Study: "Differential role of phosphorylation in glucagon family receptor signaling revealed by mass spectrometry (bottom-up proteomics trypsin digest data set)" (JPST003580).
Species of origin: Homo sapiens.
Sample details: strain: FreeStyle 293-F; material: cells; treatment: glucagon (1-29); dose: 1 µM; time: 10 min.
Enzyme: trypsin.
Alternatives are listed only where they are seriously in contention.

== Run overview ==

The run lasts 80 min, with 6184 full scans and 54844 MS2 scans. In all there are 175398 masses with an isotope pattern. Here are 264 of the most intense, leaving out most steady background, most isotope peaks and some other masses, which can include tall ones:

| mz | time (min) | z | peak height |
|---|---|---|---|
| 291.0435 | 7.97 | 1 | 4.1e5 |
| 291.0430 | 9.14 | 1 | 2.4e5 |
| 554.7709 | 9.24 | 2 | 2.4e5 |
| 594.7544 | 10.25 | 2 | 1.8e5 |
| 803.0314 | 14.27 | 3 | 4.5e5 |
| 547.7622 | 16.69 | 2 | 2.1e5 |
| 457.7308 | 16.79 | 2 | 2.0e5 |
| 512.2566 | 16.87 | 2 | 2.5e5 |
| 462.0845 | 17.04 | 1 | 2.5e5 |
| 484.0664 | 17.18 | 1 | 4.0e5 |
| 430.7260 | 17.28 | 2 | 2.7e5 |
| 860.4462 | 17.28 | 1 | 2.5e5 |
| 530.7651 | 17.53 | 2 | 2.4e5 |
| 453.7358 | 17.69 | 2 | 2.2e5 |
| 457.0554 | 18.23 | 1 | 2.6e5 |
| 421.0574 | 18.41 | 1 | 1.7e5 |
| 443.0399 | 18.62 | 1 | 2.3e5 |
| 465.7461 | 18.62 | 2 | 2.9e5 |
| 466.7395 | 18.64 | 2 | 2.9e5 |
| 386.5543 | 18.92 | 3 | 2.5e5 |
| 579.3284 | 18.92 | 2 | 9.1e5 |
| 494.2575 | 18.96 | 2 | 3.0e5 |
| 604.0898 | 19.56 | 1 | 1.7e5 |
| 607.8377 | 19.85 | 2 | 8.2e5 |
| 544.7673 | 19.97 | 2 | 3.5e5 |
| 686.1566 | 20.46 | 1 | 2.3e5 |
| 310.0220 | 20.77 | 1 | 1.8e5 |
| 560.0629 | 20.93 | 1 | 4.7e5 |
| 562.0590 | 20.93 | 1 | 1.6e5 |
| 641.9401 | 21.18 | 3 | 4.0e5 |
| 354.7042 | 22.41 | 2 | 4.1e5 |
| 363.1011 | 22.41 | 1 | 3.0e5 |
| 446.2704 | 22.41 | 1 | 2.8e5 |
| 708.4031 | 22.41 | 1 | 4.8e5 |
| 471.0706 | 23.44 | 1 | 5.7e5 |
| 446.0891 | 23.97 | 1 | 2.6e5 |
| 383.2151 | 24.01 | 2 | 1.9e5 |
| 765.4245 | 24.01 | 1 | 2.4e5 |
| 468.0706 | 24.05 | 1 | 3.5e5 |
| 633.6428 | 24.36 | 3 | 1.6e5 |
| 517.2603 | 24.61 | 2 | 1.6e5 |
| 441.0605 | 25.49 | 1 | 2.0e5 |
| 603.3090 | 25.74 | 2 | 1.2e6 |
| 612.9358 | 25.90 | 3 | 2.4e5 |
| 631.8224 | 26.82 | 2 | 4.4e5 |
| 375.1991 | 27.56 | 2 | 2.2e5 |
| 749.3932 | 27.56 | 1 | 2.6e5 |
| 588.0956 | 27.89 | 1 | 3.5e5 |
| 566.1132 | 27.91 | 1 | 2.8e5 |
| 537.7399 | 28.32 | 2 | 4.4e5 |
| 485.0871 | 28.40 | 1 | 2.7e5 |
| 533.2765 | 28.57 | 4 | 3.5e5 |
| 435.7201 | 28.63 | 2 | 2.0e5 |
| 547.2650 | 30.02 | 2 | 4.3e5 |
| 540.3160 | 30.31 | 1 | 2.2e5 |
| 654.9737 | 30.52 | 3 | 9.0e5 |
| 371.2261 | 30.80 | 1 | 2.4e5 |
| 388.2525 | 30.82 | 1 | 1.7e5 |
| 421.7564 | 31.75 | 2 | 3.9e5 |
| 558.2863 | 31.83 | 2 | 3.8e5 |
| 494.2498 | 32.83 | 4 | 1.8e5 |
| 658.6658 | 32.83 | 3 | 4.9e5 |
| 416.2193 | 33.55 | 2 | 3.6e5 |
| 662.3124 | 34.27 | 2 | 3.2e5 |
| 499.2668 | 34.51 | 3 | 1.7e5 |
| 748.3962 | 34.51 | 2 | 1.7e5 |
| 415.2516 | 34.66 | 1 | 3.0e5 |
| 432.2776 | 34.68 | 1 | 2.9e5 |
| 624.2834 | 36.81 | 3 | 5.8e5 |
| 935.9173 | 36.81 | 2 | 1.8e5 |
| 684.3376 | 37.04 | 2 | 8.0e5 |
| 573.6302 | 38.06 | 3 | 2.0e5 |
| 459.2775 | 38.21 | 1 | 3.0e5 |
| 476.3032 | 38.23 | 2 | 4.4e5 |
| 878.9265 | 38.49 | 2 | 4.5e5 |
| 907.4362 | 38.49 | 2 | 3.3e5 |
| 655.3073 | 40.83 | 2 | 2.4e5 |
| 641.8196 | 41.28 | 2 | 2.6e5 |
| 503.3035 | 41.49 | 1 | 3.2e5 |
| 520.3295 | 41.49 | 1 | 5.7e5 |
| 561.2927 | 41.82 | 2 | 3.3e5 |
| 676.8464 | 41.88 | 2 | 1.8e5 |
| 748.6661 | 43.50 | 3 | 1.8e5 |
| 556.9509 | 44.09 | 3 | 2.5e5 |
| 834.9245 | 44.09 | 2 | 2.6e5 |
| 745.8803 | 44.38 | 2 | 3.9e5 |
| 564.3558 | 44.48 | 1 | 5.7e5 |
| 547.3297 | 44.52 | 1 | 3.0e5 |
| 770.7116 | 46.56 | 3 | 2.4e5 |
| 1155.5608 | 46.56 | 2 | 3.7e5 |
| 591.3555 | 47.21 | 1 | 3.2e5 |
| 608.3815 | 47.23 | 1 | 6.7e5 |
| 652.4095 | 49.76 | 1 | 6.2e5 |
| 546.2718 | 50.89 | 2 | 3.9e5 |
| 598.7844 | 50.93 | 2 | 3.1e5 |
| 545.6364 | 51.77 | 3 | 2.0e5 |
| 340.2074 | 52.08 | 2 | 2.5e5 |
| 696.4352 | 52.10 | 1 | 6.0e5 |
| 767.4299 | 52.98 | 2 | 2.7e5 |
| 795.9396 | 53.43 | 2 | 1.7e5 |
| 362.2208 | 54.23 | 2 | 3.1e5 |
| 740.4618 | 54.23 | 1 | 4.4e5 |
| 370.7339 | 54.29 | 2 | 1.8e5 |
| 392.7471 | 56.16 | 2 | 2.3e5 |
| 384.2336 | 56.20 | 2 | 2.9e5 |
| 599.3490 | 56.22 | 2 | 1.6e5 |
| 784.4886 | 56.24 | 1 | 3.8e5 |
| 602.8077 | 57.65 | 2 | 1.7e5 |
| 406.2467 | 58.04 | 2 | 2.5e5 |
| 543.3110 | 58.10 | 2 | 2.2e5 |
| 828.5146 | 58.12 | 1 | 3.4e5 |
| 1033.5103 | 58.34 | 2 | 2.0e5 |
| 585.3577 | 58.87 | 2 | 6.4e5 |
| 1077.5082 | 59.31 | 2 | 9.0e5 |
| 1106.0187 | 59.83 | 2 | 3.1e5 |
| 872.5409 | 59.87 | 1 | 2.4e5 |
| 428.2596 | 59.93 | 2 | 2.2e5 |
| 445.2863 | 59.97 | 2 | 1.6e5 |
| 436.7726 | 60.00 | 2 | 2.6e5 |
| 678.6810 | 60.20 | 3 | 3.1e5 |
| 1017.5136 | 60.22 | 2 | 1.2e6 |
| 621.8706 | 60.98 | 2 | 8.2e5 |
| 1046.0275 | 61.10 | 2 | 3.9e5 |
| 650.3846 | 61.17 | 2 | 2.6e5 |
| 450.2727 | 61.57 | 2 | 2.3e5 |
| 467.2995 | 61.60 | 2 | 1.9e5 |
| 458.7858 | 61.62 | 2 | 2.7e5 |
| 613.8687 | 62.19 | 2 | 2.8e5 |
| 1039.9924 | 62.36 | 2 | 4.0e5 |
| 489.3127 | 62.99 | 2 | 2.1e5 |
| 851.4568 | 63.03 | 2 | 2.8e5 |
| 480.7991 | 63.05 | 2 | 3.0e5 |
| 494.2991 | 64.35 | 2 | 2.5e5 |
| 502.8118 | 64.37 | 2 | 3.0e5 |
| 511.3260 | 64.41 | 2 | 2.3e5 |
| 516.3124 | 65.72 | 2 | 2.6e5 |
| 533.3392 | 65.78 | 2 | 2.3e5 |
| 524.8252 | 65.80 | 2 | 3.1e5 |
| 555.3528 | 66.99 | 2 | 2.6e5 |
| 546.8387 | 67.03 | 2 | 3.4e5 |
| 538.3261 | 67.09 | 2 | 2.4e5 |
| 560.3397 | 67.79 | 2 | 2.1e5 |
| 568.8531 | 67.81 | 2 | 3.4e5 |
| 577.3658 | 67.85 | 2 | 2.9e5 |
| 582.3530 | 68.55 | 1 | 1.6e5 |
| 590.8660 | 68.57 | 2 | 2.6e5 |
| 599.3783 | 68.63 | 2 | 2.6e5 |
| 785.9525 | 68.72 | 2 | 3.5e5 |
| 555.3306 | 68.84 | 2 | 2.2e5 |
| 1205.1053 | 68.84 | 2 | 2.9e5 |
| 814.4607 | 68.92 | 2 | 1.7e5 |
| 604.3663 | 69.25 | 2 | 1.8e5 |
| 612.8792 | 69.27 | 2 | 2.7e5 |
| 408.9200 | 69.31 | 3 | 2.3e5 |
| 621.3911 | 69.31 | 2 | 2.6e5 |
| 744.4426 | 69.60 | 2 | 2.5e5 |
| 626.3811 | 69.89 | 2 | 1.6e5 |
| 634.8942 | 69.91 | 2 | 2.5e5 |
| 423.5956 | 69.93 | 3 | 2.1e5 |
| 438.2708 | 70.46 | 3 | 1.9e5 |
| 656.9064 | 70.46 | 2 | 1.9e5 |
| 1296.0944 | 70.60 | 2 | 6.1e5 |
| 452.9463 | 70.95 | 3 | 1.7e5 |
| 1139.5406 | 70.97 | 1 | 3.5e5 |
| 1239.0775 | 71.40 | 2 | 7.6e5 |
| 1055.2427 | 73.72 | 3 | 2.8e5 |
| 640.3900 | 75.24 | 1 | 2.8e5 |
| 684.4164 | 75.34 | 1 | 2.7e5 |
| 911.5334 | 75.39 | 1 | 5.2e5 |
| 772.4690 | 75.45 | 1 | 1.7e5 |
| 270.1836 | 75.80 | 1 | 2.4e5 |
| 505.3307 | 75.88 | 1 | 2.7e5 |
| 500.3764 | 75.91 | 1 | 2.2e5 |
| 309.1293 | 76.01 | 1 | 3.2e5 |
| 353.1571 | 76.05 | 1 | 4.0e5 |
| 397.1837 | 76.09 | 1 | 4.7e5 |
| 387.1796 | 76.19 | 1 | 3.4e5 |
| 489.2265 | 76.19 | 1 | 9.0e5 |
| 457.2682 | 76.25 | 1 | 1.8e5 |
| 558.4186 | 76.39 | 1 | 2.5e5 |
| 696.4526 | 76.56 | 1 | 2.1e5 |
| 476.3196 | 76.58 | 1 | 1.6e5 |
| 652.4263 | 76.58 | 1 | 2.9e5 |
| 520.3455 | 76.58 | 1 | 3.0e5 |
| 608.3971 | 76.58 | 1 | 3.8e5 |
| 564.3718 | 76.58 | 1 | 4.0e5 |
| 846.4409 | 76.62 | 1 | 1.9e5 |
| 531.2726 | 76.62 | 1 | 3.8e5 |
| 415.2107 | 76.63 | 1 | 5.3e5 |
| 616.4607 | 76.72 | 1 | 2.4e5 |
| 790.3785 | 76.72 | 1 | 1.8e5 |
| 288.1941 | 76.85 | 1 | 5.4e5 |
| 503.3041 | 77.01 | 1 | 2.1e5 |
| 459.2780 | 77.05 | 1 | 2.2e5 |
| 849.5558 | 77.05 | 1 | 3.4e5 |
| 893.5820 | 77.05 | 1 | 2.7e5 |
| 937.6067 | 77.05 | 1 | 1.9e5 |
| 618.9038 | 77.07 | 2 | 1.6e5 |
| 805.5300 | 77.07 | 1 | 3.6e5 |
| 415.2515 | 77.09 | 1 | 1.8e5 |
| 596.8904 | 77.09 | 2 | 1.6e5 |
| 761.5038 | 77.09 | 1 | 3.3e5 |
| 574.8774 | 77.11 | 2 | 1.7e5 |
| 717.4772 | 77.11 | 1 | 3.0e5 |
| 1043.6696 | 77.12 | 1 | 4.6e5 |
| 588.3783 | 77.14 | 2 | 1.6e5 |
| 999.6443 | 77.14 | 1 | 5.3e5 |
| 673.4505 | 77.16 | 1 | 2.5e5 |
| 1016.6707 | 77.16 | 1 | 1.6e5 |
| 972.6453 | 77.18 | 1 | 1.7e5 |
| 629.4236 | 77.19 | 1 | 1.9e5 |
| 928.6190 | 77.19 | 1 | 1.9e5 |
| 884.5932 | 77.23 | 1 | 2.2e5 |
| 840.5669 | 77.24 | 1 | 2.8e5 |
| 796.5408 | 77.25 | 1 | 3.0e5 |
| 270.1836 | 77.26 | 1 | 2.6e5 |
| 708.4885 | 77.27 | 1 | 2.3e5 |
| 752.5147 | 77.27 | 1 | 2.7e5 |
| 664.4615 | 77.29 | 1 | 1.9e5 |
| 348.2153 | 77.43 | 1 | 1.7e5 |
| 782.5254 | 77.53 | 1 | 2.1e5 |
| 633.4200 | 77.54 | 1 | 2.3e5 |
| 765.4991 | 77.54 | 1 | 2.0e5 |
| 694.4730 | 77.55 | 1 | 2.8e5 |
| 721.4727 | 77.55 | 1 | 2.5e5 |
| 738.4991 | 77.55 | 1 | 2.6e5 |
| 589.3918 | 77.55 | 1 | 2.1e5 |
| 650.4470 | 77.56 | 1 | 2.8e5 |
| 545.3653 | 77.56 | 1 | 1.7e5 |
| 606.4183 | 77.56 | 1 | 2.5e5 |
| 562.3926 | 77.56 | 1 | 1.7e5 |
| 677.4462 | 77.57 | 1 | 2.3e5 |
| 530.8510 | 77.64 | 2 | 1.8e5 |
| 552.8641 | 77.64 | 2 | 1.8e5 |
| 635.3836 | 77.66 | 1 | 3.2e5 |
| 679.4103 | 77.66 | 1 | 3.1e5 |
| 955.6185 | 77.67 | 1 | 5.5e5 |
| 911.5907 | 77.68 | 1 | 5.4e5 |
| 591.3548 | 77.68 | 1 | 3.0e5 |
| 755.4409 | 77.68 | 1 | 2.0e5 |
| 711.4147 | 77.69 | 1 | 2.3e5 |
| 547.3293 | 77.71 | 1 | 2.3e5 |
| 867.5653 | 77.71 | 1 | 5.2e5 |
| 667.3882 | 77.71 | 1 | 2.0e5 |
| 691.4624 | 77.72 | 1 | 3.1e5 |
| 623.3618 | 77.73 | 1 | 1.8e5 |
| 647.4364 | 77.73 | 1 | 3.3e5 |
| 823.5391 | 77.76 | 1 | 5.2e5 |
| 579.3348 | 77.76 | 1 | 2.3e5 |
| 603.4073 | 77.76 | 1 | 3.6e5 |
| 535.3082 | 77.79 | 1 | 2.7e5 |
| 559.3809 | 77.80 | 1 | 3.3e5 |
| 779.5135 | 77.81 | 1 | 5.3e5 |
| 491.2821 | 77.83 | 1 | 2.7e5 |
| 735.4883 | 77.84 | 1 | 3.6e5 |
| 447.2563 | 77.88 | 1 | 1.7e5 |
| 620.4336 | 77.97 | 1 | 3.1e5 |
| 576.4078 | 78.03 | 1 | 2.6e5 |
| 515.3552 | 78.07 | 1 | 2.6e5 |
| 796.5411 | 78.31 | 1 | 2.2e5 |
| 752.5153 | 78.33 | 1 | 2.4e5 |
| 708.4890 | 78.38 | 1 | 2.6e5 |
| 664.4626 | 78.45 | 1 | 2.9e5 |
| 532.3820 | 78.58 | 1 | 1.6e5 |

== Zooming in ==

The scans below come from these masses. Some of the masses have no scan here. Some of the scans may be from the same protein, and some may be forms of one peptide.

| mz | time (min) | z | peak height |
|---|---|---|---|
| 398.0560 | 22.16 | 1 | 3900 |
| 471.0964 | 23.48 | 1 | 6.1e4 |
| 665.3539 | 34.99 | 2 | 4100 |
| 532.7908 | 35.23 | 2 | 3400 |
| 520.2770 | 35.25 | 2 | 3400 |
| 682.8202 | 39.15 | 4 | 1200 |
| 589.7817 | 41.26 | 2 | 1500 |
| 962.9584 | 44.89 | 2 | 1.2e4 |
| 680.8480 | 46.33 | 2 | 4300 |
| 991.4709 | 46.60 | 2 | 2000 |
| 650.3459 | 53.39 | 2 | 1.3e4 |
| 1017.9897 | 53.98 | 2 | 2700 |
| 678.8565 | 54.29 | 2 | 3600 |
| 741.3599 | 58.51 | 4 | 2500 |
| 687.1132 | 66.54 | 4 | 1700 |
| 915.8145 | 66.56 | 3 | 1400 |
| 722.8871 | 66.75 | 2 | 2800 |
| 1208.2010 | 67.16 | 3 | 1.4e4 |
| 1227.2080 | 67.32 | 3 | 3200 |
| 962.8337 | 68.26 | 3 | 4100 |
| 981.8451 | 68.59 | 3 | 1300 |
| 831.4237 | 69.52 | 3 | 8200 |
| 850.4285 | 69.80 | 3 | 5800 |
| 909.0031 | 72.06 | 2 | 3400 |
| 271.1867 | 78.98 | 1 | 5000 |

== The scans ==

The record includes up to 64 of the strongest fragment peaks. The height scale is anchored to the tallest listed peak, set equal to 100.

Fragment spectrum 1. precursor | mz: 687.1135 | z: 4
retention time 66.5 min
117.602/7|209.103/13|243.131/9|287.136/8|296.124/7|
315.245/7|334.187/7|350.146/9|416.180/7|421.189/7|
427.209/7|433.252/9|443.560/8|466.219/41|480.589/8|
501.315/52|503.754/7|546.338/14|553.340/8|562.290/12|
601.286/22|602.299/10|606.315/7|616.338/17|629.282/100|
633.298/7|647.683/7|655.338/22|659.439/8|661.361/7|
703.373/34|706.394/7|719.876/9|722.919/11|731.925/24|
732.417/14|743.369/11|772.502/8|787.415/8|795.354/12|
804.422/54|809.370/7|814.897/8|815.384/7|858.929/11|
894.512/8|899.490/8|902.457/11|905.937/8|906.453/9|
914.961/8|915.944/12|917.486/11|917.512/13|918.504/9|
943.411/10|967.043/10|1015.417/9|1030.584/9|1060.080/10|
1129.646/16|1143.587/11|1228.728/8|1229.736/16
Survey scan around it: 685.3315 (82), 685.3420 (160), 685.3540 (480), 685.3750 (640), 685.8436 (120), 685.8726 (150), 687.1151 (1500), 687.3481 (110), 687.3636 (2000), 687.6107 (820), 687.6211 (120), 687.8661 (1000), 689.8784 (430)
Ions assigned: y4 = 501.315 | y5 +D = 616.338 | y6 +S = 703.373 | y7 +T = 804.422 | y8 +L = 917.512 | y9 +L = 1030.584 | y10 +V = 1129.646 | y11 +V = 1228.728 | y13++ +PH = 731.925 | y17++ = 967.043 | y19+++ +PS = 706.394 | b2 +HA = 209.103 | b4 +AW = 466.219 | b5 +Y = 629.282 | b16++ = 914.961 | y8-H2O = 899.490 | y13-H2O++ = 722.919 | b7-H2O = 795.354 | b11-H2O++ = 633.298 | a5 = 601.286 | int(PHV) = 334.187 | int(DPH) = 350.146 | int(SDNV) = 416.180 | int(AWY) = 421.189 | int(PHVV) = 433.252 | int(PHVVL) = 546.338
Possible identities: {"HAAWYPSEILDPHVVLLTSDNVIR": 0.99}

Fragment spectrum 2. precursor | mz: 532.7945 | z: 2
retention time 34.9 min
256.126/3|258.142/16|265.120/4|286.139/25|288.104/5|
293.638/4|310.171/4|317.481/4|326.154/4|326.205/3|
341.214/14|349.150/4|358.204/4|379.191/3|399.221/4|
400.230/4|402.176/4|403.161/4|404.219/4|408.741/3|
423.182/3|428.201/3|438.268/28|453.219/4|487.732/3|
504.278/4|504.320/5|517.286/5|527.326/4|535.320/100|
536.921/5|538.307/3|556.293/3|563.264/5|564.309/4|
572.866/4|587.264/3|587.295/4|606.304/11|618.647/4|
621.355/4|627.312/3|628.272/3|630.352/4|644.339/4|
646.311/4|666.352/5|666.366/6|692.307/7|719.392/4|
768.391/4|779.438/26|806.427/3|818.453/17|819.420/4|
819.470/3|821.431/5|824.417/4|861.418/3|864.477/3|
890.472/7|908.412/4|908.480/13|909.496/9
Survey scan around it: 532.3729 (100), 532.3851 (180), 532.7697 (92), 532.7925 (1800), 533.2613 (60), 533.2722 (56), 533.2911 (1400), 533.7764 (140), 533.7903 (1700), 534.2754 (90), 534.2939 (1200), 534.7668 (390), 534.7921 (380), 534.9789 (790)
Ions assigned: nothing assigned
Possible identities: no confident match

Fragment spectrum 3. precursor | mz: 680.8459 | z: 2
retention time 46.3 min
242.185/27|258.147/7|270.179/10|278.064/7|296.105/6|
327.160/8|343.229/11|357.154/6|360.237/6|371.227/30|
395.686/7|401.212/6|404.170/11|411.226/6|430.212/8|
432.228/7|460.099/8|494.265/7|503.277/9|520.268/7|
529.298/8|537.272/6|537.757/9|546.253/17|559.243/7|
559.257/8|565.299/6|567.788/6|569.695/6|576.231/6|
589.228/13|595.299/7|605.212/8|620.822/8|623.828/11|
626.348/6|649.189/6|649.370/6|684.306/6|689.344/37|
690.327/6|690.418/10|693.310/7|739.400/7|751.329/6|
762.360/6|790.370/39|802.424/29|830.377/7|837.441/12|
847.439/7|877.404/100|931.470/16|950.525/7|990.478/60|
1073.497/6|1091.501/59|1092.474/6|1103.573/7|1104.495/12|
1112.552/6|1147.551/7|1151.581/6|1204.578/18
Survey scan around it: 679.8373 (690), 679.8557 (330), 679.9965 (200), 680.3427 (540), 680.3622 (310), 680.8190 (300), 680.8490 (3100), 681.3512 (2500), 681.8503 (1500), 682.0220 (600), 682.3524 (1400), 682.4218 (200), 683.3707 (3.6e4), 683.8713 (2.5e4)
Ions assigned: y4 = 503.277 | y6 +AD = 689.344 | y7 +L = 802.424 | y8 +E = 931.470 | y9 +C[Carbamidomethyl] = 1091.501 | y9++ = 546.253 | y10 +L = 1204.578 | b2 +[Carbamidomethyl]-VL = 270.179 | b3 +C[Carbamidomethyl] = 430.212 | b4 +E = 559.257 | y9-H2O = 1073.497 | a2 = 242.185
Possible identities: {"[Carbamidomethyl]-VLC[Carbamidomethyl]ELADLQDK": 0.80}

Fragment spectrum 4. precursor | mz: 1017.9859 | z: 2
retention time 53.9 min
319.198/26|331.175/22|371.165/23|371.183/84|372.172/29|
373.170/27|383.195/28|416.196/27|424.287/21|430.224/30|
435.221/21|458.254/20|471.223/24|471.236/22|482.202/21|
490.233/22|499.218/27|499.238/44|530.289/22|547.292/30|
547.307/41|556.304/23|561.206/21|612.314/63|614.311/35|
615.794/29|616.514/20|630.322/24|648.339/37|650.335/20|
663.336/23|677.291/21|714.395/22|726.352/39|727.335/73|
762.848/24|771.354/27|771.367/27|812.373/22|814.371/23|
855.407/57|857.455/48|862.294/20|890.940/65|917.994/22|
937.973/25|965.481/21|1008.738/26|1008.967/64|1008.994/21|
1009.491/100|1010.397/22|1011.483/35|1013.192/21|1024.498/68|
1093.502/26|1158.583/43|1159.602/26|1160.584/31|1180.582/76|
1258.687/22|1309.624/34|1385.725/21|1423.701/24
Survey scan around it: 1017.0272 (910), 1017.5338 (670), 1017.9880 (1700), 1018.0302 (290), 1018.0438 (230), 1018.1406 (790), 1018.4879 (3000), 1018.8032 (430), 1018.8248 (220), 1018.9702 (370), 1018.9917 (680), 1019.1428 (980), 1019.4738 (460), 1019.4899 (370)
Ions assigned: y3 +TAK = 319.198 | y5 +LD = 547.307 | y9 = 1024.498 | y11 +GV = 1180.582 | y12 +E = 1309.624 | y17++ = 937.973 | b4 = 499.238 | b5 +L = 612.314 | b6 +N = 726.352 | b7 +E = 855.407 | b9 +GV = 1011.483 | y5-NH3 = 530.289 | b4-NH3 = 482.202 | a4 = 471.236 | p-H2O++ = 1008.994 | p-NH3++ = 1009.491 | int(EGVS) = 373.170
Possible identities: {"C[Carbamidomethyl]PIQLNEGVSFQDLDTAK": 0.90}

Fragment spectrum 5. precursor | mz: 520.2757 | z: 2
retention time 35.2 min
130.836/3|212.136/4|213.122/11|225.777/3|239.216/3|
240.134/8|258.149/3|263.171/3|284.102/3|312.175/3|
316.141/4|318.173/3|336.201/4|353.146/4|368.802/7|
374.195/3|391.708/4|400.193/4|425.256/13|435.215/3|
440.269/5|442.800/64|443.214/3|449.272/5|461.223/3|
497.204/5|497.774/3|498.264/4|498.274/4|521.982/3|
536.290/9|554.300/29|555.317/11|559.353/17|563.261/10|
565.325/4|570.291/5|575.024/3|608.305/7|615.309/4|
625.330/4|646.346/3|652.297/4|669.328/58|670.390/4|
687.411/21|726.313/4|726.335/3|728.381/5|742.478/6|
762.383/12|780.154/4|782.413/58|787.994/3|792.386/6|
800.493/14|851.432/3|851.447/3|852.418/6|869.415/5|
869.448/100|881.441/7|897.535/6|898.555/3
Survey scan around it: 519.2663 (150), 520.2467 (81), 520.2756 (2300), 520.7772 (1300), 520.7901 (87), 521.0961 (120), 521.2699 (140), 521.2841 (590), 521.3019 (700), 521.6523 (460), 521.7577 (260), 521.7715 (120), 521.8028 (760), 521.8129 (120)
Ions assigned: y2 +HR = 312.175 | y3 +L = 425.256 | y4 +E = 554.300 | y5 +D = 669.328 | y6 +L = 782.413 | y6++ = 391.708 | y7 +S = 869.448 | b2 +[Carbamidomethyl]-LS = 258.149 | b5 +LDE = 615.309 | b6 +L = 728.381 | y4-H2O = 536.290 | y5-NH3 = 652.297 | y7-H2O = 851.432 | y7-NH3 = 852.418 | b2-H2O = 240.134
Possible identities: {"[Carbamidomethyl]-LSLDELHR": 0.85}

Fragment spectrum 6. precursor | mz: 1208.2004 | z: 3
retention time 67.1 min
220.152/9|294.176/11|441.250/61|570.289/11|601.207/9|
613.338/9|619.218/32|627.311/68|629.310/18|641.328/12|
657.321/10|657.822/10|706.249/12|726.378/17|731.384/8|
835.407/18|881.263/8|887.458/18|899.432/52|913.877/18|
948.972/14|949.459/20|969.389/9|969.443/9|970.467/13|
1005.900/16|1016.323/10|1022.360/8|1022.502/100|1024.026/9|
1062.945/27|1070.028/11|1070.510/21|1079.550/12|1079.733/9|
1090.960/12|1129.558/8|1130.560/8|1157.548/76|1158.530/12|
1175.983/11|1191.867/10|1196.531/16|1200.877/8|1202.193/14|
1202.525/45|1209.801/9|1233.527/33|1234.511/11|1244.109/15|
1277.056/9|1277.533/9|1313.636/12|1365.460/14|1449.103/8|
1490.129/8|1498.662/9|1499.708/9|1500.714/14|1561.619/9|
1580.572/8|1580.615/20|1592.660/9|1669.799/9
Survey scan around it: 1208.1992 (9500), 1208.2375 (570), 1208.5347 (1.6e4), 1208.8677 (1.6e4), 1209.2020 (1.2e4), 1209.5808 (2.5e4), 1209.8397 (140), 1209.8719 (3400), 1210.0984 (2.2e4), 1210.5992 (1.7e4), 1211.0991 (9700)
Ions assigned: y2 +FK = 294.176 | y3 +F = 441.250 | y4 +E = 570.289 | y5 +G = 627.311 | y6 +V = 726.378 | y9 +TDQ = 1070.510 | y10 +S = 1157.548 | y12 +GV = 1313.636 | y12++ = 657.321 | y14 +GE = 1499.708 | y16 +GL = 1669.799 | y16++ = 835.407 | y17++ +Q = 899.432 | y18++ +V = 948.972 | y19++ +F = 1022.502 | y21++ +TI = 1129.558 | b6 = 619.218 | b7 +S = 706.249 | b10 +DNS = 1022.360 | b13 +DNN = 1365.460 | y20-H2O++ = 1070.028 | b6-H2O = 601.207 | p-H2O+++ = 1202.193 | p-NH3+++ = 1202.525 | y12++ isotope = 657.822 | y14 isotope = 1500.714
Possible identities: {"TDADSESDNSDNNTIFVQGLGEGVSTDQVGEFFK": 0.99}

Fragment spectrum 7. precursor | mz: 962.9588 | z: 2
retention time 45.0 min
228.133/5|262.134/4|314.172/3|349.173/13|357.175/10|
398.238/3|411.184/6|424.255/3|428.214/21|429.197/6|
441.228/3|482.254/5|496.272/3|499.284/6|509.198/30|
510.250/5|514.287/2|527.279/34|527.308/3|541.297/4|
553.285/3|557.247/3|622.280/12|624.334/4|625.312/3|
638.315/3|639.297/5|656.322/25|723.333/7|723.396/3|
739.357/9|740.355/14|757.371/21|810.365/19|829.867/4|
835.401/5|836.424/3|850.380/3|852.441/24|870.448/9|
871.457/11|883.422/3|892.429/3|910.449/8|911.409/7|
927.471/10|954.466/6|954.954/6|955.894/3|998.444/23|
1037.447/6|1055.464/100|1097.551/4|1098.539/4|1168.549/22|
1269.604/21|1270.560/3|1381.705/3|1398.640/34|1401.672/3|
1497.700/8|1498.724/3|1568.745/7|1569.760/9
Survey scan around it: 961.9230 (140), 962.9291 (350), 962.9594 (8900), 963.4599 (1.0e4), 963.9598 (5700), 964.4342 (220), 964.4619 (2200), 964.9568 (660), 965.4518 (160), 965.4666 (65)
Ions assigned: y3 +SDK = 349.173 | y4 +C[Carbamidomethyl] = 509.198 | y5 +I = 622.280 | y6 +T = 723.333 | y7 +S = 810.365 | y8 +T = 911.409 | y9 +S = 998.444 | y10 +G = 1055.464 | y11 +L = 1168.549 | y12 +T = 1269.604 | y13 +E = 1398.640 | y14 +V = 1497.700 | y15 +A = 1568.745 | b2 +NL = 228.133 | b3 +E = 357.175 | b4 +A = 428.214 | b5 +V = 527.279 | b6 +E = 656.322 | b7 +T = 757.371 | b8 +L = 870.448 | b9 +G = 927.471 | y10-H2O = 1037.447 | b4-NH3 = 411.184 | b5-NH3 = 510.250 | b6-H2O = 638.315 | b6-NH3 = 639.297 | b7-H2O = 739.357 | b7-NH3 = 740.355 | b8-H2O = 852.441 | b9-NH3 = 910.449 | b11-H2O = 1097.551 | b11-NH3 = 1098.539 | a5 = 499.284 | int(LEA) = 314.172 | int(EAVE) = 429.197 | y15 isotope = 1569.760
Possible identities: {"NLEAVETLGSTSTIC[Carbamidomethyl]SDK": 0.99}

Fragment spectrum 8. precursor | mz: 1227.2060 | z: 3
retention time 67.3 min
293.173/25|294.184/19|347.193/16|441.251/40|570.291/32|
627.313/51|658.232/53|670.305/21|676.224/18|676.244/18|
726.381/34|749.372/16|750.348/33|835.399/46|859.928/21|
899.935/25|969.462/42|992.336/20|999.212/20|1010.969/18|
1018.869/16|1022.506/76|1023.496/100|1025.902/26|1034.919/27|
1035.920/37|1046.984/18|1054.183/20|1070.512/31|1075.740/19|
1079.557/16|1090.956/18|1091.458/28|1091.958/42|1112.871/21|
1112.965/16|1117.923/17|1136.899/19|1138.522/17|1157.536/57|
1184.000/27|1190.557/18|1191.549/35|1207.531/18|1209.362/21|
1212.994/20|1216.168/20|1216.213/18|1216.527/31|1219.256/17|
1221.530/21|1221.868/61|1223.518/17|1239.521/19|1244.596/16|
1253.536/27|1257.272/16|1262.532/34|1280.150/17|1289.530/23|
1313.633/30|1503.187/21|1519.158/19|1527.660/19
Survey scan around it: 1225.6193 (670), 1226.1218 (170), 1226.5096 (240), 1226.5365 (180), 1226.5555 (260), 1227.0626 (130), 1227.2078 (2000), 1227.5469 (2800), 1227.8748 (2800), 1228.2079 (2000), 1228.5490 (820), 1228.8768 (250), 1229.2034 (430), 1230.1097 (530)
Ions assigned: y2 +FK = 294.184 | y3 +F = 441.251 | y4 +E = 570.291 | y5 +G = 627.313 | y6 +V = 726.381 | y8 +DQ = 969.462 | y9 +T = 1070.512 | y10 +S = 1157.536 | y12 +GV = 1313.633 | y14++ +GE = 750.348 | y16++ +GL = 835.399 | y19++ +FVQ = 1022.506 | b6 = 676.244 | b9 +SDN = 992.336 | b6-H2O = 658.232 | p-NH3+++ = 1221.530 | p-NH3+++ isotope = 1221.868
Possible identities: {"[Carbamidomethyl]-TDADSESDNSDNNTIFVQGLGEGVSTDQVGEFFK": 0.25}

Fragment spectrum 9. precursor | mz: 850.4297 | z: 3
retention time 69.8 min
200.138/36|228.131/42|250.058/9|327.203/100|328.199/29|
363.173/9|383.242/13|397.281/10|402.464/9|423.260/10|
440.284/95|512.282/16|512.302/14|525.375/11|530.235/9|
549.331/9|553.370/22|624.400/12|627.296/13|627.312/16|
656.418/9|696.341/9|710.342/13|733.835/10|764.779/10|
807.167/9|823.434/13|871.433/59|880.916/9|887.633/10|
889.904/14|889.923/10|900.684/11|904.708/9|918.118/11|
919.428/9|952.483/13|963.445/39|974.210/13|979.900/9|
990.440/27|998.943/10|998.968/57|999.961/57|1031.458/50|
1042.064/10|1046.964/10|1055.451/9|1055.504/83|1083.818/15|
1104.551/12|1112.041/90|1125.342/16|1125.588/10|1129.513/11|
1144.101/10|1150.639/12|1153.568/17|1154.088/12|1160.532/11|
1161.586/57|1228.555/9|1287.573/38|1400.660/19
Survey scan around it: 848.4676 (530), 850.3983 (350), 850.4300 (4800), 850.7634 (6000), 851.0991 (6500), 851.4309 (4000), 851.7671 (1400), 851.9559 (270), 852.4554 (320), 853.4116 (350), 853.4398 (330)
Ions assigned: y3 +HVK = 383.242 | y4 +E = 512.282 | y5 +D = 627.312 | y7 +PF = 871.433 | y8 +C[Carbamidomethyl] = 1031.458 | y10 +QQ = 1287.573 | y11 +L = 1400.660 | y14++ +SQY = 889.904 | y15++ +F = 963.445 | y16++ +A = 998.968 | y17++ +I = 1055.504 | y18++ +L = 1112.041 | y19++ +V = 1161.586 | b2 +[Carbamidomethyl]-GL = 228.131 | b3 +V = 327.203 | b4 +L = 440.284 | b5 +I = 553.370 | b6 +A = 624.400 | y14-H2O++ = 880.916 | y16-NH3++ = 990.440 | a2 = 200.138 | a5 = 525.375 | int(VLIA) = 397.281 | int(LQQC[Carbamidomethyl]) = 530.235
Possible identities: {"[Carbamidomethyl]-GLVLIAFSQYLQQC[Carbamidomethyl]PFDEHVK": 0.70}

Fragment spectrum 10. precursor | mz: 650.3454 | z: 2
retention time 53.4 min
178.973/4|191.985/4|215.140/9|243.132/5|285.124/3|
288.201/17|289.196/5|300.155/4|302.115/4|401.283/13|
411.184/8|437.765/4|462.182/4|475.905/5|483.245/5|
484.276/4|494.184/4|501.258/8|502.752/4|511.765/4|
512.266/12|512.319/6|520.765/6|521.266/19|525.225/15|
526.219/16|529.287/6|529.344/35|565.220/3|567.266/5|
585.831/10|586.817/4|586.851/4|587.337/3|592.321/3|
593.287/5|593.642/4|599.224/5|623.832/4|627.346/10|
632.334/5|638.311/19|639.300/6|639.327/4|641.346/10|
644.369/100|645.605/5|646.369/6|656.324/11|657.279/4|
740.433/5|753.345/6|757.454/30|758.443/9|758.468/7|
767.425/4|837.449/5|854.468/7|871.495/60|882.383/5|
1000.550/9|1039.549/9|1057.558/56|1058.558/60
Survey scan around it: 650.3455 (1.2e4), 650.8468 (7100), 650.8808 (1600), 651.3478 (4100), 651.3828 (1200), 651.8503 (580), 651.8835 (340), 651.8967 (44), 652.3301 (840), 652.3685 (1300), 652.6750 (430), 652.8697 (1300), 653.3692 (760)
Ions assigned: y2 +LR = 288.201 | y3 +I = 401.283 | y4 +Q = 529.344 | y5 +D = 644.369 | y6 +L = 757.454 | y7 +N = 871.495 | y8 +E = 1000.550 | y9 +G = 1057.558 | y9++ = 529.287 | y10++ +L = 585.831 | b2 +EL = 243.132 | b3 +G = 300.155 | b6 +ENL = 656.324 | y4-NH3 = 512.319 | y5-NH3 = 627.346 | y6-NH3 = 740.433 | y7-NH3 = 854.468 | y9-H2O = 1039.549 | y9-NH3++ = 520.765 | b4-H2O = 411.184 | b5-H2O = 525.225 | b5-NH3 = 526.219 | b6-H2O = 638.311 | b6-NH3 = 639.300 | b7-H2O = 753.345 | b8-NH3 = 882.383 | a2 = 215.140 | p-H2O++ = 641.346 | y9 isotope = 1058.558
Possible identities: {"ELGENLDQILR": 0.99}

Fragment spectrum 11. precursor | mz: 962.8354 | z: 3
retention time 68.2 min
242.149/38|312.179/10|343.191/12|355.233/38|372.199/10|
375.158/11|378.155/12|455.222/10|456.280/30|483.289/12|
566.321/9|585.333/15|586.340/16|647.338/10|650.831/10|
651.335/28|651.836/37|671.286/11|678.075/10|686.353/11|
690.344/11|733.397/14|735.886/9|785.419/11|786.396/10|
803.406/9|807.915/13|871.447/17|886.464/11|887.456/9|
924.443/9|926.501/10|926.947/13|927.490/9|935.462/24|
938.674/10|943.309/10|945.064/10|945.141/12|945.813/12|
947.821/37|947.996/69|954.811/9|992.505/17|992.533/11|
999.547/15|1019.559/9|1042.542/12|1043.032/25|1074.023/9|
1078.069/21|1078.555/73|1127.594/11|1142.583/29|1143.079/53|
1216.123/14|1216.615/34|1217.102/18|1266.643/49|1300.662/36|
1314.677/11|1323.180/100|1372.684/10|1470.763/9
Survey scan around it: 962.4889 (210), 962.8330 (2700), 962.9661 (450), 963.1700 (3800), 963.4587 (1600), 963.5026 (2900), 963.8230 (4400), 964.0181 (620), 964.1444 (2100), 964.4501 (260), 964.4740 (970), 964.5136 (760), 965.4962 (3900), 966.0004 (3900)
Ions assigned: y2 +HR = 312.179 | y8 = 926.501 | y11 +PYN = 1300.662 | y11++ = 650.831 | y12++ +A = 686.353 | y15++ +QLE = 871.447 | y18++ +TLQ = 1042.542 | y19++ +A = 1078.069 | y20++ +E = 1142.583 | y21++ +F = 1216.123 | y22++ +T = 1266.643 | y23++ +L = 1323.180 | b2 +IQ = 242.149 | b3 +L = 355.233 | b4 +T = 456.280 | y23-NH3++ = 1314.677 | b5-H2O = 585.333 | b7-H2O = 785.419 | b7-NH3 = 786.396 | b8-H2O = 886.464 | b8-NH3 = 887.456 | b9-H2O = 999.547 | b10-H2O = 1127.594 | int(LQQL) = 483.289 | y20++ isotope = 1143.079 | y21++ isotope = 1216.615
Possible identities: {"IQLTFEATLQQLEAPYNSDTVLVHR": 0.99}

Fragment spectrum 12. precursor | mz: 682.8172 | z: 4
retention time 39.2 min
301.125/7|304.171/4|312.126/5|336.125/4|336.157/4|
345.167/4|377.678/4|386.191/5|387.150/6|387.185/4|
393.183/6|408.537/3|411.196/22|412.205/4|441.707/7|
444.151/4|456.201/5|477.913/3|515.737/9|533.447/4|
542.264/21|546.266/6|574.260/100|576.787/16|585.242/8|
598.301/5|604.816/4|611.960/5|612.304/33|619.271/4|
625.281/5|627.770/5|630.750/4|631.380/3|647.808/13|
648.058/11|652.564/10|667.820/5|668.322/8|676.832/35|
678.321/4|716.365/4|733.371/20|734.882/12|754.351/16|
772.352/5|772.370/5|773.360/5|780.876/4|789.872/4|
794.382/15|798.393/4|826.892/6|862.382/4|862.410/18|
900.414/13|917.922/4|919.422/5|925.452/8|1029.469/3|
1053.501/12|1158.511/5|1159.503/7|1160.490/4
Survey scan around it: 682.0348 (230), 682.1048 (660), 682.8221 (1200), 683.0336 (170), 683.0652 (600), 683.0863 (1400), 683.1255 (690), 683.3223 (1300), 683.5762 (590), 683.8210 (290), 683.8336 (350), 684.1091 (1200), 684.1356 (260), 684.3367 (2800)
Ions assigned: y4 = 542.264 | y8++ = 515.737 | y19+++ = 773.360 | b3 +HSS = 312.126 | b4 +V = 411.196 | b5 +Y = 574.260 | b6++ +P = 336.157 | b7 +T = 772.370 | b8 +Q = 900.414 | b9 +E = 1029.469 | b10 +E = 1158.511 | b4-H2O = 393.183 | b7-H2O = 754.351 | b7-H2O++ = 377.678 | b8-H2O++ = 441.707 | b11-NH3++ = 627.770 | a5 = 546.266 | p-H2O++++ = 678.321 | int(QEE) = 387.150
Possible identities: {"HSSVYPTQEELEAVQNM[Carbamidomethyl]VSHTER": 0.35}

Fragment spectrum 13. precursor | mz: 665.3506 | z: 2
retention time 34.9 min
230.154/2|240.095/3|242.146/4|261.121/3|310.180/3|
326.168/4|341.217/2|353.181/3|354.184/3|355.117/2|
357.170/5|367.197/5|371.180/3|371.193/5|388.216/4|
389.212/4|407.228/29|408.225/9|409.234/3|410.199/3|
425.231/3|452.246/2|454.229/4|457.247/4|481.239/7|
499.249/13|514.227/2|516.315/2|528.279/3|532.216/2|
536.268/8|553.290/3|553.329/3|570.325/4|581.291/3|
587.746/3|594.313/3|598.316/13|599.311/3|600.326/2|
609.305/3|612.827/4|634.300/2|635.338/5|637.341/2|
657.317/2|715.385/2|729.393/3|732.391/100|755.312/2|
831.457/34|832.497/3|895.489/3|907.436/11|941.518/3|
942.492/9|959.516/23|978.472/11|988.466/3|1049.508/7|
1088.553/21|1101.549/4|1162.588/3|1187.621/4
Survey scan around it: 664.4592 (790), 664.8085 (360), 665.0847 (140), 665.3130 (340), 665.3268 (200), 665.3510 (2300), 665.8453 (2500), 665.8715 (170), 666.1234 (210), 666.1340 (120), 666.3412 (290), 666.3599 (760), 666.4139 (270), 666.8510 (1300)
Ions assigned: y6 = 732.391 | y7 +V = 831.457 | y8 +Q = 959.516 | b3 +[Carbamidomethyl]-LEA = 371.193 | b4 +Q = 499.249 | b5 +V = 598.316 | y7-H2O++ = 407.228 | y8-NH3 = 942.492 | b3-H2O = 353.181 | b4-H2O = 481.239 | b5-NH3 = 581.291 | a5 = 570.325
Possible identities: {"[Carbamidomethyl]-LEAQVQELQSK": 0.40}

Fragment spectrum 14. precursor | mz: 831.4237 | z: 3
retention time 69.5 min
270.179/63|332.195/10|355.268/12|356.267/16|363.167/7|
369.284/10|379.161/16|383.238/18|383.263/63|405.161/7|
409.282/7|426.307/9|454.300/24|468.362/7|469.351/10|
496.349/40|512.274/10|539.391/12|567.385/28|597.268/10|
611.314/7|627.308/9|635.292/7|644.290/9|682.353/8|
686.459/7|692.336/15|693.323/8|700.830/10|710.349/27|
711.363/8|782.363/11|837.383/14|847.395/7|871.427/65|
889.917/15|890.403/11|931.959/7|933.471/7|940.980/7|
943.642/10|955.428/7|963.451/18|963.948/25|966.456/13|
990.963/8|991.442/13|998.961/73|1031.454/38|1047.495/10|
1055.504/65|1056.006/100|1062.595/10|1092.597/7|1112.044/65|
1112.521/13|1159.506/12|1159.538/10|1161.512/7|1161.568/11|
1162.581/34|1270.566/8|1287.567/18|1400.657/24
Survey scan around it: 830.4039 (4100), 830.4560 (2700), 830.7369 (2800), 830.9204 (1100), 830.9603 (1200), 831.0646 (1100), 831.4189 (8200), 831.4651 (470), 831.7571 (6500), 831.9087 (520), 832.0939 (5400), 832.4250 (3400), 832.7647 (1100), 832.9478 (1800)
Ions assigned: y3 +HVK = 383.238 | y4 +E = 512.274 | y5 +D = 627.308 | y7 +PF = 871.427 | y8 +C[Carbamidomethyl] = 1031.454 | y9 +Q = 1159.506 | y10 +Q = 1287.567 | y10++ = 644.290 | y11 +L = 1400.657 | y11++ = 700.830 | y12++ +Y = 782.363 | y14++ +SQ = 889.917 | y15++ +F = 963.451 | y16++ +A = 998.961 | y17++ +I = 1055.504 | y18++ +L = 1112.044 | y19++ +V = 1161.568 | b3 +GLV = 270.179 | b4 +L = 383.263 | b5 +I = 496.349 | b6 +A = 567.385 | b10 = 1092.597 | y10-H2O++ = 635.292 | y13-H2O++ = 837.383 | a4 = 355.268 | a6 = 539.391 | int(IAF) = 332.195 | int(FSQ) = 363.167 | int(SQY) = 379.161 | y15++ isotope = 963.948 | y17++ isotope = 1056.006
Possible identities: {"GLVLIAFSQYLQQC[Carbamidomethyl]PFDEHVK": 0.99}

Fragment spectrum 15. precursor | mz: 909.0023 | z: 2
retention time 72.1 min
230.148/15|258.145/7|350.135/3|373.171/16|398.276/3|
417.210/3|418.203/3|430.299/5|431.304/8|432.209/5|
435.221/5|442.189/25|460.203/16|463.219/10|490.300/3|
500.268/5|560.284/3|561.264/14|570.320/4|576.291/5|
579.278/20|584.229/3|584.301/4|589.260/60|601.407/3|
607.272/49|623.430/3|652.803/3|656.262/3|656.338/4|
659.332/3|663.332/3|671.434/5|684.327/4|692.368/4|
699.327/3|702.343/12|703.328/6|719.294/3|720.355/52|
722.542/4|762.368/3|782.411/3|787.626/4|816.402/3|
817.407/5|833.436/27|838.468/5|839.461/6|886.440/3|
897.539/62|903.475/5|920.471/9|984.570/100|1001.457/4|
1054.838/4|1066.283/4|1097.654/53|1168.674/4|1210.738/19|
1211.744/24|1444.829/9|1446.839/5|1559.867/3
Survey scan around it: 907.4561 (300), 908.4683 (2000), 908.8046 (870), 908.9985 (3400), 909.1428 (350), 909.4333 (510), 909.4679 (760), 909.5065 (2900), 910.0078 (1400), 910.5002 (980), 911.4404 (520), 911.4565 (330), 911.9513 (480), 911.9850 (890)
Ions assigned: y4 = 430.299 | y9 = 897.539 | y10 +S = 984.570 | y11 +L = 1097.654 | y12 +L = 1210.738 | y14 +SF = 1444.829 | y15 +D = 1559.867 | b2 +[Carbamidomethyl]-SL = 258.145 | b3 +D = 373.171 | b4 +S = 460.203 | b5 +F = 607.272 | b6 +L = 720.355 | b7 +L = 833.436 | b8 +S = 920.471 | b4-H2O = 442.189 | b5-H2O = 589.260 | b6-H2O = 702.343 | a2 = 230.148 | a4 = 432.209 | a5 = 579.278 | int(DSF) = 350.135 | int(LDSF) = 463.219 | y12 isotope = 1211.744
Possible identities: {"[Carbamidomethyl]-SLDSFLLSPEAAVGLLK": 0.75}

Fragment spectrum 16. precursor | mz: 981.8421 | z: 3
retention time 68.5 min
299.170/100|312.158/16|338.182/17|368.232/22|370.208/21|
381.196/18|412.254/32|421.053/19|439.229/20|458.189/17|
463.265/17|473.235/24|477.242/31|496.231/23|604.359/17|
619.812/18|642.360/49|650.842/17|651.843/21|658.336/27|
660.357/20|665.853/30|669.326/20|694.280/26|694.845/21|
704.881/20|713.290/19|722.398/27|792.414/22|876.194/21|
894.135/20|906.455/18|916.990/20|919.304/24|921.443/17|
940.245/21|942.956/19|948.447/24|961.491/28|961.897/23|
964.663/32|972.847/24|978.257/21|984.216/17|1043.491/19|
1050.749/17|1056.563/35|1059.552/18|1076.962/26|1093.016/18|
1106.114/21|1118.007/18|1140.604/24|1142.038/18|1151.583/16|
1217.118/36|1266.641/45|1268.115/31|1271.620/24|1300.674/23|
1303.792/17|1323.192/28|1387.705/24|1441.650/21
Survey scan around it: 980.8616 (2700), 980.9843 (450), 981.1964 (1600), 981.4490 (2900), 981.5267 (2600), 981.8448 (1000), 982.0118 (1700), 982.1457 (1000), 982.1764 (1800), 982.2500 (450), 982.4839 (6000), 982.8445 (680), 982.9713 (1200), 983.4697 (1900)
Ions assigned: y11 = 1300.674 | y11++ = 650.842 | y22++ = 1266.641 | y23++ +L = 1323.192 | b2 +[Carbamidomethyl]-IQ = 299.170 | b3 +L = 412.254 | b8 = 961.491 | b5-H2O = 642.360 | b9-H2O = 1056.563 | int(LQQ) = 370.208
Possible identities: {"[Carbamidomethyl]-IQLTFEATLQQLEAPYNSDTVLVHR": 0.35}

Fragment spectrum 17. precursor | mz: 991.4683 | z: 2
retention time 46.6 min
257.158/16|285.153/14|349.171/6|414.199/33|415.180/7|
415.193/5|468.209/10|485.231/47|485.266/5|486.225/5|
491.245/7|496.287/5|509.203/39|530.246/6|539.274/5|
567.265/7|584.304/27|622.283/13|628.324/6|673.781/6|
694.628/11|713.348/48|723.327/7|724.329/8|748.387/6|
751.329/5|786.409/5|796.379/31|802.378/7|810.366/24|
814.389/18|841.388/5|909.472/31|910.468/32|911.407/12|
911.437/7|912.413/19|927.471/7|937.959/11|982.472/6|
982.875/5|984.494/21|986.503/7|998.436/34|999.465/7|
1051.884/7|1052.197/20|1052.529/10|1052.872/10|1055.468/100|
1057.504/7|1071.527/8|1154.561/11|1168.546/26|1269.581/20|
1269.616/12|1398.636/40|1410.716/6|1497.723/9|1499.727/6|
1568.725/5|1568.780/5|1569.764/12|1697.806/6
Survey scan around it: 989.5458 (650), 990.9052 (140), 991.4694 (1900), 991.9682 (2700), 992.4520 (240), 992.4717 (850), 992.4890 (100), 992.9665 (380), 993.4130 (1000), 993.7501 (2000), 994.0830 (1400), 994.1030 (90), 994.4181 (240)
Against scan 7, the neutral mass is about 57.02 Da heavier. Shared peaks include that scan's y8, y9, y10, y11, y12, y13, y14 and y15. Shifted by that mass: that scan's b2 to 285.153, b3 to 414.199, b4 to 485.231, b5 to 584.304, b6 to 713.348.
Ions assigned: y3 +SDK = 349.171 | y4 +C[Carbamidomethyl] = 509.203 | y5 +I = 622.283 | y6 +T = 723.327 | y7 +S = 810.366 | y8 +T = 911.407 | y9 +S = 998.436 | y10 +G = 1055.468 | y11 +L = 1168.546 | y12 +T = 1269.616 | y13 +E = 1398.636 | y14 +V = 1497.723 | y15 +A = 1568.725 | y16 +E = 1697.806 | b2 +[Carbamidomethyl]-NL = 285.153 | b3 +E = 414.199 | b4 +A = 485.231 | b5 +V = 584.304 | b6 +E = 713.348 | b7 +T = 814.389 | b8 +L = 927.471 | b9 +G = 984.494 | b10 +S = 1071.527 | b4-NH3 = 468.209 | b7-H2O = 796.379 | b8-H2O = 909.472 | b8-NH3 = 910.468 | b11-H2O = 1154.561 | a2 = 257.158 | p-H2O++ = 982.472
Possible identities: {"[Carbamidomethyl]-NLEAVETLGSTSTIC[Carbamidomethyl]SDK": 0.70}

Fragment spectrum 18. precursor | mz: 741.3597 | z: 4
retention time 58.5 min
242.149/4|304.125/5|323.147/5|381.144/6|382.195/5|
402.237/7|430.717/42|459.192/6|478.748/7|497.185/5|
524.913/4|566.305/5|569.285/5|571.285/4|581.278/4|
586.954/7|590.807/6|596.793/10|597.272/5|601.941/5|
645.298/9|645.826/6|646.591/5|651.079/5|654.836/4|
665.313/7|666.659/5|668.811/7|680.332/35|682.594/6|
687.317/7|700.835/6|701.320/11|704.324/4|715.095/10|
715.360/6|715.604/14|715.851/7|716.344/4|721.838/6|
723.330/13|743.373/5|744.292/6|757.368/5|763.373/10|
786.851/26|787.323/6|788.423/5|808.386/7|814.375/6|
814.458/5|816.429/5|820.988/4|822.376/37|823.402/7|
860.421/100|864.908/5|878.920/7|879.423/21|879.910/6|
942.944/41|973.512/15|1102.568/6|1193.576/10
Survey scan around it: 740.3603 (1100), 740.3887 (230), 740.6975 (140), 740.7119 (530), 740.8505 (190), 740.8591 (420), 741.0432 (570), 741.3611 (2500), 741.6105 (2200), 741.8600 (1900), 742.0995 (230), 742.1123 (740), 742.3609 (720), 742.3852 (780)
Ions assigned: y5 = 680.332 | b3 +DQH = 381.144 | b6 +DTF = 744.292 | b13++ = 786.851 | b13+++ = 524.913 | b14++ +A = 822.376 | b15++ +L = 878.920 | b16++ +Q = 942.944 | b17+++ +L = 666.659
Possible identities: {"DQHDTFFLRDPAEALQLPM[Carbamidomethyl]DYVQR": 0.40}

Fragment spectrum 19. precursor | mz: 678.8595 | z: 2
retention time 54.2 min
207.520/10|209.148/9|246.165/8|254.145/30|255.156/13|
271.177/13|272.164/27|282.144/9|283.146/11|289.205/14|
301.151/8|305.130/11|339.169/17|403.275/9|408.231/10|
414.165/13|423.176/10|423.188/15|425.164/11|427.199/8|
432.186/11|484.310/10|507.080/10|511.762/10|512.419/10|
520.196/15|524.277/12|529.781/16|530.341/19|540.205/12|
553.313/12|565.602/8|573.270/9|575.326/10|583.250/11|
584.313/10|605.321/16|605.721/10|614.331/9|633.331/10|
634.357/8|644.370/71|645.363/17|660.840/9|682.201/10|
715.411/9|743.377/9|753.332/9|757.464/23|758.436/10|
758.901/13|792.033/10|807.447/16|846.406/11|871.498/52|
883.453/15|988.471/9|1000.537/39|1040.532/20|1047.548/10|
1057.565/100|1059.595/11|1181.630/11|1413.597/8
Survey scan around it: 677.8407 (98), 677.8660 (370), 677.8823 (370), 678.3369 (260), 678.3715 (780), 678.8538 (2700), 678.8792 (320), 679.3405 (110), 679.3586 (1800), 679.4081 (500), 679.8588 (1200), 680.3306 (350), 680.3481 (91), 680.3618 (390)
Against scan 10, the neutral mass is about 57.03 Da heavier. Shared peaks include scan 10's y5, y6, y7, y8 and y9.
Ions assigned: y5 = 644.370 | y6 +L = 757.464 | y7 +N = 871.498 | y8 +E = 1000.537 | y9 +G = 1057.565 | y2-NH3 = 271.177 | y9-NH3 = 1040.532 | b2-H2O = 282.144 | b3-H2O = 339.169 | a2 = 272.164
Possible identities: {"[Carbamidomethyl]-ELGENLDQILR": 0.55, "E[Carbamidomethyl]LGENLDQILR": 0.10}

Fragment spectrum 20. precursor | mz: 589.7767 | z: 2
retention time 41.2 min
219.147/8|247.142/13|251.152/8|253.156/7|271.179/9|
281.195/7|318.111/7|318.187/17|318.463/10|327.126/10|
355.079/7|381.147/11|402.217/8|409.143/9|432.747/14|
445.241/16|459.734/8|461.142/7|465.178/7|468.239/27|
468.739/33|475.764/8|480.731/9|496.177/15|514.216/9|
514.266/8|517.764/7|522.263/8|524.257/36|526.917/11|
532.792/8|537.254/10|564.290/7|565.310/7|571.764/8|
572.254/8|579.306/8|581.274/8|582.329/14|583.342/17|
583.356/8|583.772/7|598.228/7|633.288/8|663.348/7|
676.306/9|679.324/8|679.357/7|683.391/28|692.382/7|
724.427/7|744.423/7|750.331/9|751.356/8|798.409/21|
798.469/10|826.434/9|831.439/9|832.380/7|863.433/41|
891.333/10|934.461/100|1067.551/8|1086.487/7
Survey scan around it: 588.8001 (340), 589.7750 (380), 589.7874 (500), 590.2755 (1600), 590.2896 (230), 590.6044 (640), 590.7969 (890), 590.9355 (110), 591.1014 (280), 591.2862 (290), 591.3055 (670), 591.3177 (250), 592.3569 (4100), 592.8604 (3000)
Ions assigned: y4 = 582.329 | y5 +T = 683.391 | y6 +D = 798.409 | y7++ +H = 468.239 | b3 +DQH = 381.147 | b4 +D = 496.177 | y2-NH3 = 271.179 | y4-NH3 = 565.310 | y7-NH3++ = 459.734 | p-NH3++ = 581.274
Possible identities: {"DQHDTFFLR": 0.95}

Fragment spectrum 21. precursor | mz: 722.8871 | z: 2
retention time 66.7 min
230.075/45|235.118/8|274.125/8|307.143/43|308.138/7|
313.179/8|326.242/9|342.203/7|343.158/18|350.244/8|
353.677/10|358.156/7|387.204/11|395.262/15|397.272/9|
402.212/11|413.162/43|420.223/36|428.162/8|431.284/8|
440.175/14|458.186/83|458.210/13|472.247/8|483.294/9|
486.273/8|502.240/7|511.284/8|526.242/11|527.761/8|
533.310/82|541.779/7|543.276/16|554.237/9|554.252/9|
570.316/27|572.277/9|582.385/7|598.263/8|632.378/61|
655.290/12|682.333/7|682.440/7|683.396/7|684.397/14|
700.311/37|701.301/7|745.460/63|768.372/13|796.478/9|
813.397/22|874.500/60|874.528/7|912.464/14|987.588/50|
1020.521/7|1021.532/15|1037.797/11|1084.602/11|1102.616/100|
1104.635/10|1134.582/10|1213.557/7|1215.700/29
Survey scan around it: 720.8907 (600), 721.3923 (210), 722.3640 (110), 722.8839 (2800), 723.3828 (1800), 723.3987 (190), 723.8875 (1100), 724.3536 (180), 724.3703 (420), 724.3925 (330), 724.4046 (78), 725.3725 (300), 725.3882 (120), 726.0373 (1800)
Ions assigned: y2 +C[Carbamidomethyl]K = 307.143 | y3 +L = 420.223 | y4 +L = 533.310 | y5 +V = 632.378 | y6 +L = 745.460 | y7 +E = 874.500 | y8 +L = 987.588 | y9 +D = 1102.616 | y10 +L = 1215.700 | b2 +[Carbamidomethyl]-GD = 230.075 | b3 +L = 343.158 | b4 +D = 458.186 | b6 +LE = 700.311 | b7 +L = 813.397 | b8 +V = 912.464 | y9-H2O = 1084.602 | b4-H2O = 440.175 | int(LVL) = 326.242 | int(LDL) = 342.203 | int(LLC[Carbamidomethyl]) = 387.204 | int(VLLC[Carbamidomethyl]) = 486.273
Possible identities: {"[Carbamidomethyl]-GDLDLELVLLC[Carbamidomethyl]K": 0.70}

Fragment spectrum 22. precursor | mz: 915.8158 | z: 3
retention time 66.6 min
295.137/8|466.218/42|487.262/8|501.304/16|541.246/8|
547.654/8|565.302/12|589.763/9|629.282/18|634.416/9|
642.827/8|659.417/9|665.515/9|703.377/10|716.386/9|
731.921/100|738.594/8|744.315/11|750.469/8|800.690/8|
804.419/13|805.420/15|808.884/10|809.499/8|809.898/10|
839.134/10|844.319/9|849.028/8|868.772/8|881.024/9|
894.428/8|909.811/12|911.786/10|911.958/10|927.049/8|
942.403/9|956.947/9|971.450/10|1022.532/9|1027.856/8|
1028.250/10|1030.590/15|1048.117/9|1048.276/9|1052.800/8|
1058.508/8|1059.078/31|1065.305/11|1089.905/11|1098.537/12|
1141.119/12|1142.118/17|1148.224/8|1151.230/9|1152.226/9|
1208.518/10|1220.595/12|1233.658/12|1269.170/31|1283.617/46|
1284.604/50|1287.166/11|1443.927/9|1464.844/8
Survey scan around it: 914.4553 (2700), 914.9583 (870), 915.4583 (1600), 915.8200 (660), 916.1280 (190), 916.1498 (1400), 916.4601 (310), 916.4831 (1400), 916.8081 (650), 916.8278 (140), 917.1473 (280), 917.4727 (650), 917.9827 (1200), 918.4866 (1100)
Same neutral mass as scan 1, at another charge and at about the same time. Recurring here: that scan's b4, b5, y6, y7, y9 and y13++.
Ions assigned: y6 = 703.377 | y7 +T = 804.419 | y9 +LL = 1030.590 | y13++ = 731.921 | y19++ = 1059.078 | y21++ +WY = 1233.658 | y22++ +A = 1269.170 | b4 = 466.218 | b5 +Y = 629.282 | b8 +PSE = 942.403 | b11 +ILD = 1283.617 | b14++ +PHV = 808.884 | b22-H2O++ = 1220.595 | p-H2O+++ = 909.811 | int(PHVVLL) = 659.417
Possible identities: {"HAAWYPSEILDPHVVLLTSDNVIR": 0.90}

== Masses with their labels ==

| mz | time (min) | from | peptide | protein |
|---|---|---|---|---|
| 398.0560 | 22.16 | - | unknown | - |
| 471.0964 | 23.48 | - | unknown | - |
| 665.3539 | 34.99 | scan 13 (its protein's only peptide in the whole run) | [Carbamidomethyl]-LEAQVQELQSK (only a guess) | MYH11, if the peptide is right (rests on one peptide) |
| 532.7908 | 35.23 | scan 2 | unknown | - |
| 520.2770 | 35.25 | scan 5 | [Carbamidomethyl]-LSLDELHR | ATP1A1 |
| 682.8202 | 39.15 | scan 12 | HSSVYPTQEELEAVQNM[Carbamidomethyl]VSHTER (only a guess) | ILF3, if the peptide is right |
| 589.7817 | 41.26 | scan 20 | DQHDTFFLR | FARSA |
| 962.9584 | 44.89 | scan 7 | NLEAVETLGSTSTIC[Carbamidomethyl]SDK | ATP1A1 (or a close relative) |
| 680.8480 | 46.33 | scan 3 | [Carbamidomethyl]-VLC[Carbamidomethyl]ELADLQDK (uncertain) | TCP1, if the peptide is right |
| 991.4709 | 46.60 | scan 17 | [Carbamidomethyl]-NLEAVETLGSTSTIC[Carbamidomethyl]SDK (uncertain) | ATP1A1 (or a close relative), if the peptide is right |
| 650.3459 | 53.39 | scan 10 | ELGENLDQILR | IPO9 |
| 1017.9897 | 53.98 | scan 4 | C[Carbamidomethyl]PIQLNEGVSFQDLDTAK | RIMOC1 |
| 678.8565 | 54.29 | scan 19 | [Carbamidomethyl]-ELGENLDQILR (uncertain) | IPO9, if the peptide is right |
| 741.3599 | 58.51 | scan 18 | DQHDTFFLRDPAEALQLPM[Carbamidomethyl]DYVQR (only a guess) | FARSA, if the peptide is right |
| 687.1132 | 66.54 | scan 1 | HAAWYPSEILDPHVVLLTSDNVIR | NUP88 |
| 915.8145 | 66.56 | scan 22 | HAAWYPSEILDPHVVLLTSDNVIR | NUP88 |
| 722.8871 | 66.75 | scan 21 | [Carbamidomethyl]-GDLDLELVLLC[Carbamidomethyl]K (uncertain) | ILF3, if the peptide is right |
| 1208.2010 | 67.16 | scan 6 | TDADSESDNSDNNTIFVQGLGEGVSTDQVGEFFK | TAF15 |
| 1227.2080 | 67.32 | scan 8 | [Carbamidomethyl]-TDADSESDNSDNNTIFVQGLGEGVSTDQVGEFFK (only a guess) | TAF15, if the peptide is right |
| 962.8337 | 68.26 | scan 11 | IQLTFEATLQQLEAPYNSDTVLVHR | KDM1A |
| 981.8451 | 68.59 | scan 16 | [Carbamidomethyl]-IQLTFEATLQQLEAPYNSDTVLVHR (only a guess) | KDM1A, if the peptide is right |
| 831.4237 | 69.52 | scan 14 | GLVLIAFSQYLQQC[Carbamidomethyl]PFDEHVK | ALB of Bos taurus, a contaminant |
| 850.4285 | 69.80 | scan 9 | [Carbamidomethyl]-GLVLIAFSQYLQQC[Carbamidomethyl]PFDEHVK (uncertain) | ALB of Bos taurus, a contaminant, if the peptide is right |
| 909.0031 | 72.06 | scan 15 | [Carbamidomethyl]-SLDSFLLSPEAAVGLLK (uncertain) | TNPO3, if the peptide is right |
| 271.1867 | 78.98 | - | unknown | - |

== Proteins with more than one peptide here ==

- Scans 5 and 7: 2 peptides of Sodium/potassium-transporting ATPase subunit alpha-1 (ATP1A1, P05023). These scans cover residues 46-53 and 360-377 of its 1023 residues. 1 of the peptides could also come from a close relative. Scan 17 may belong here too.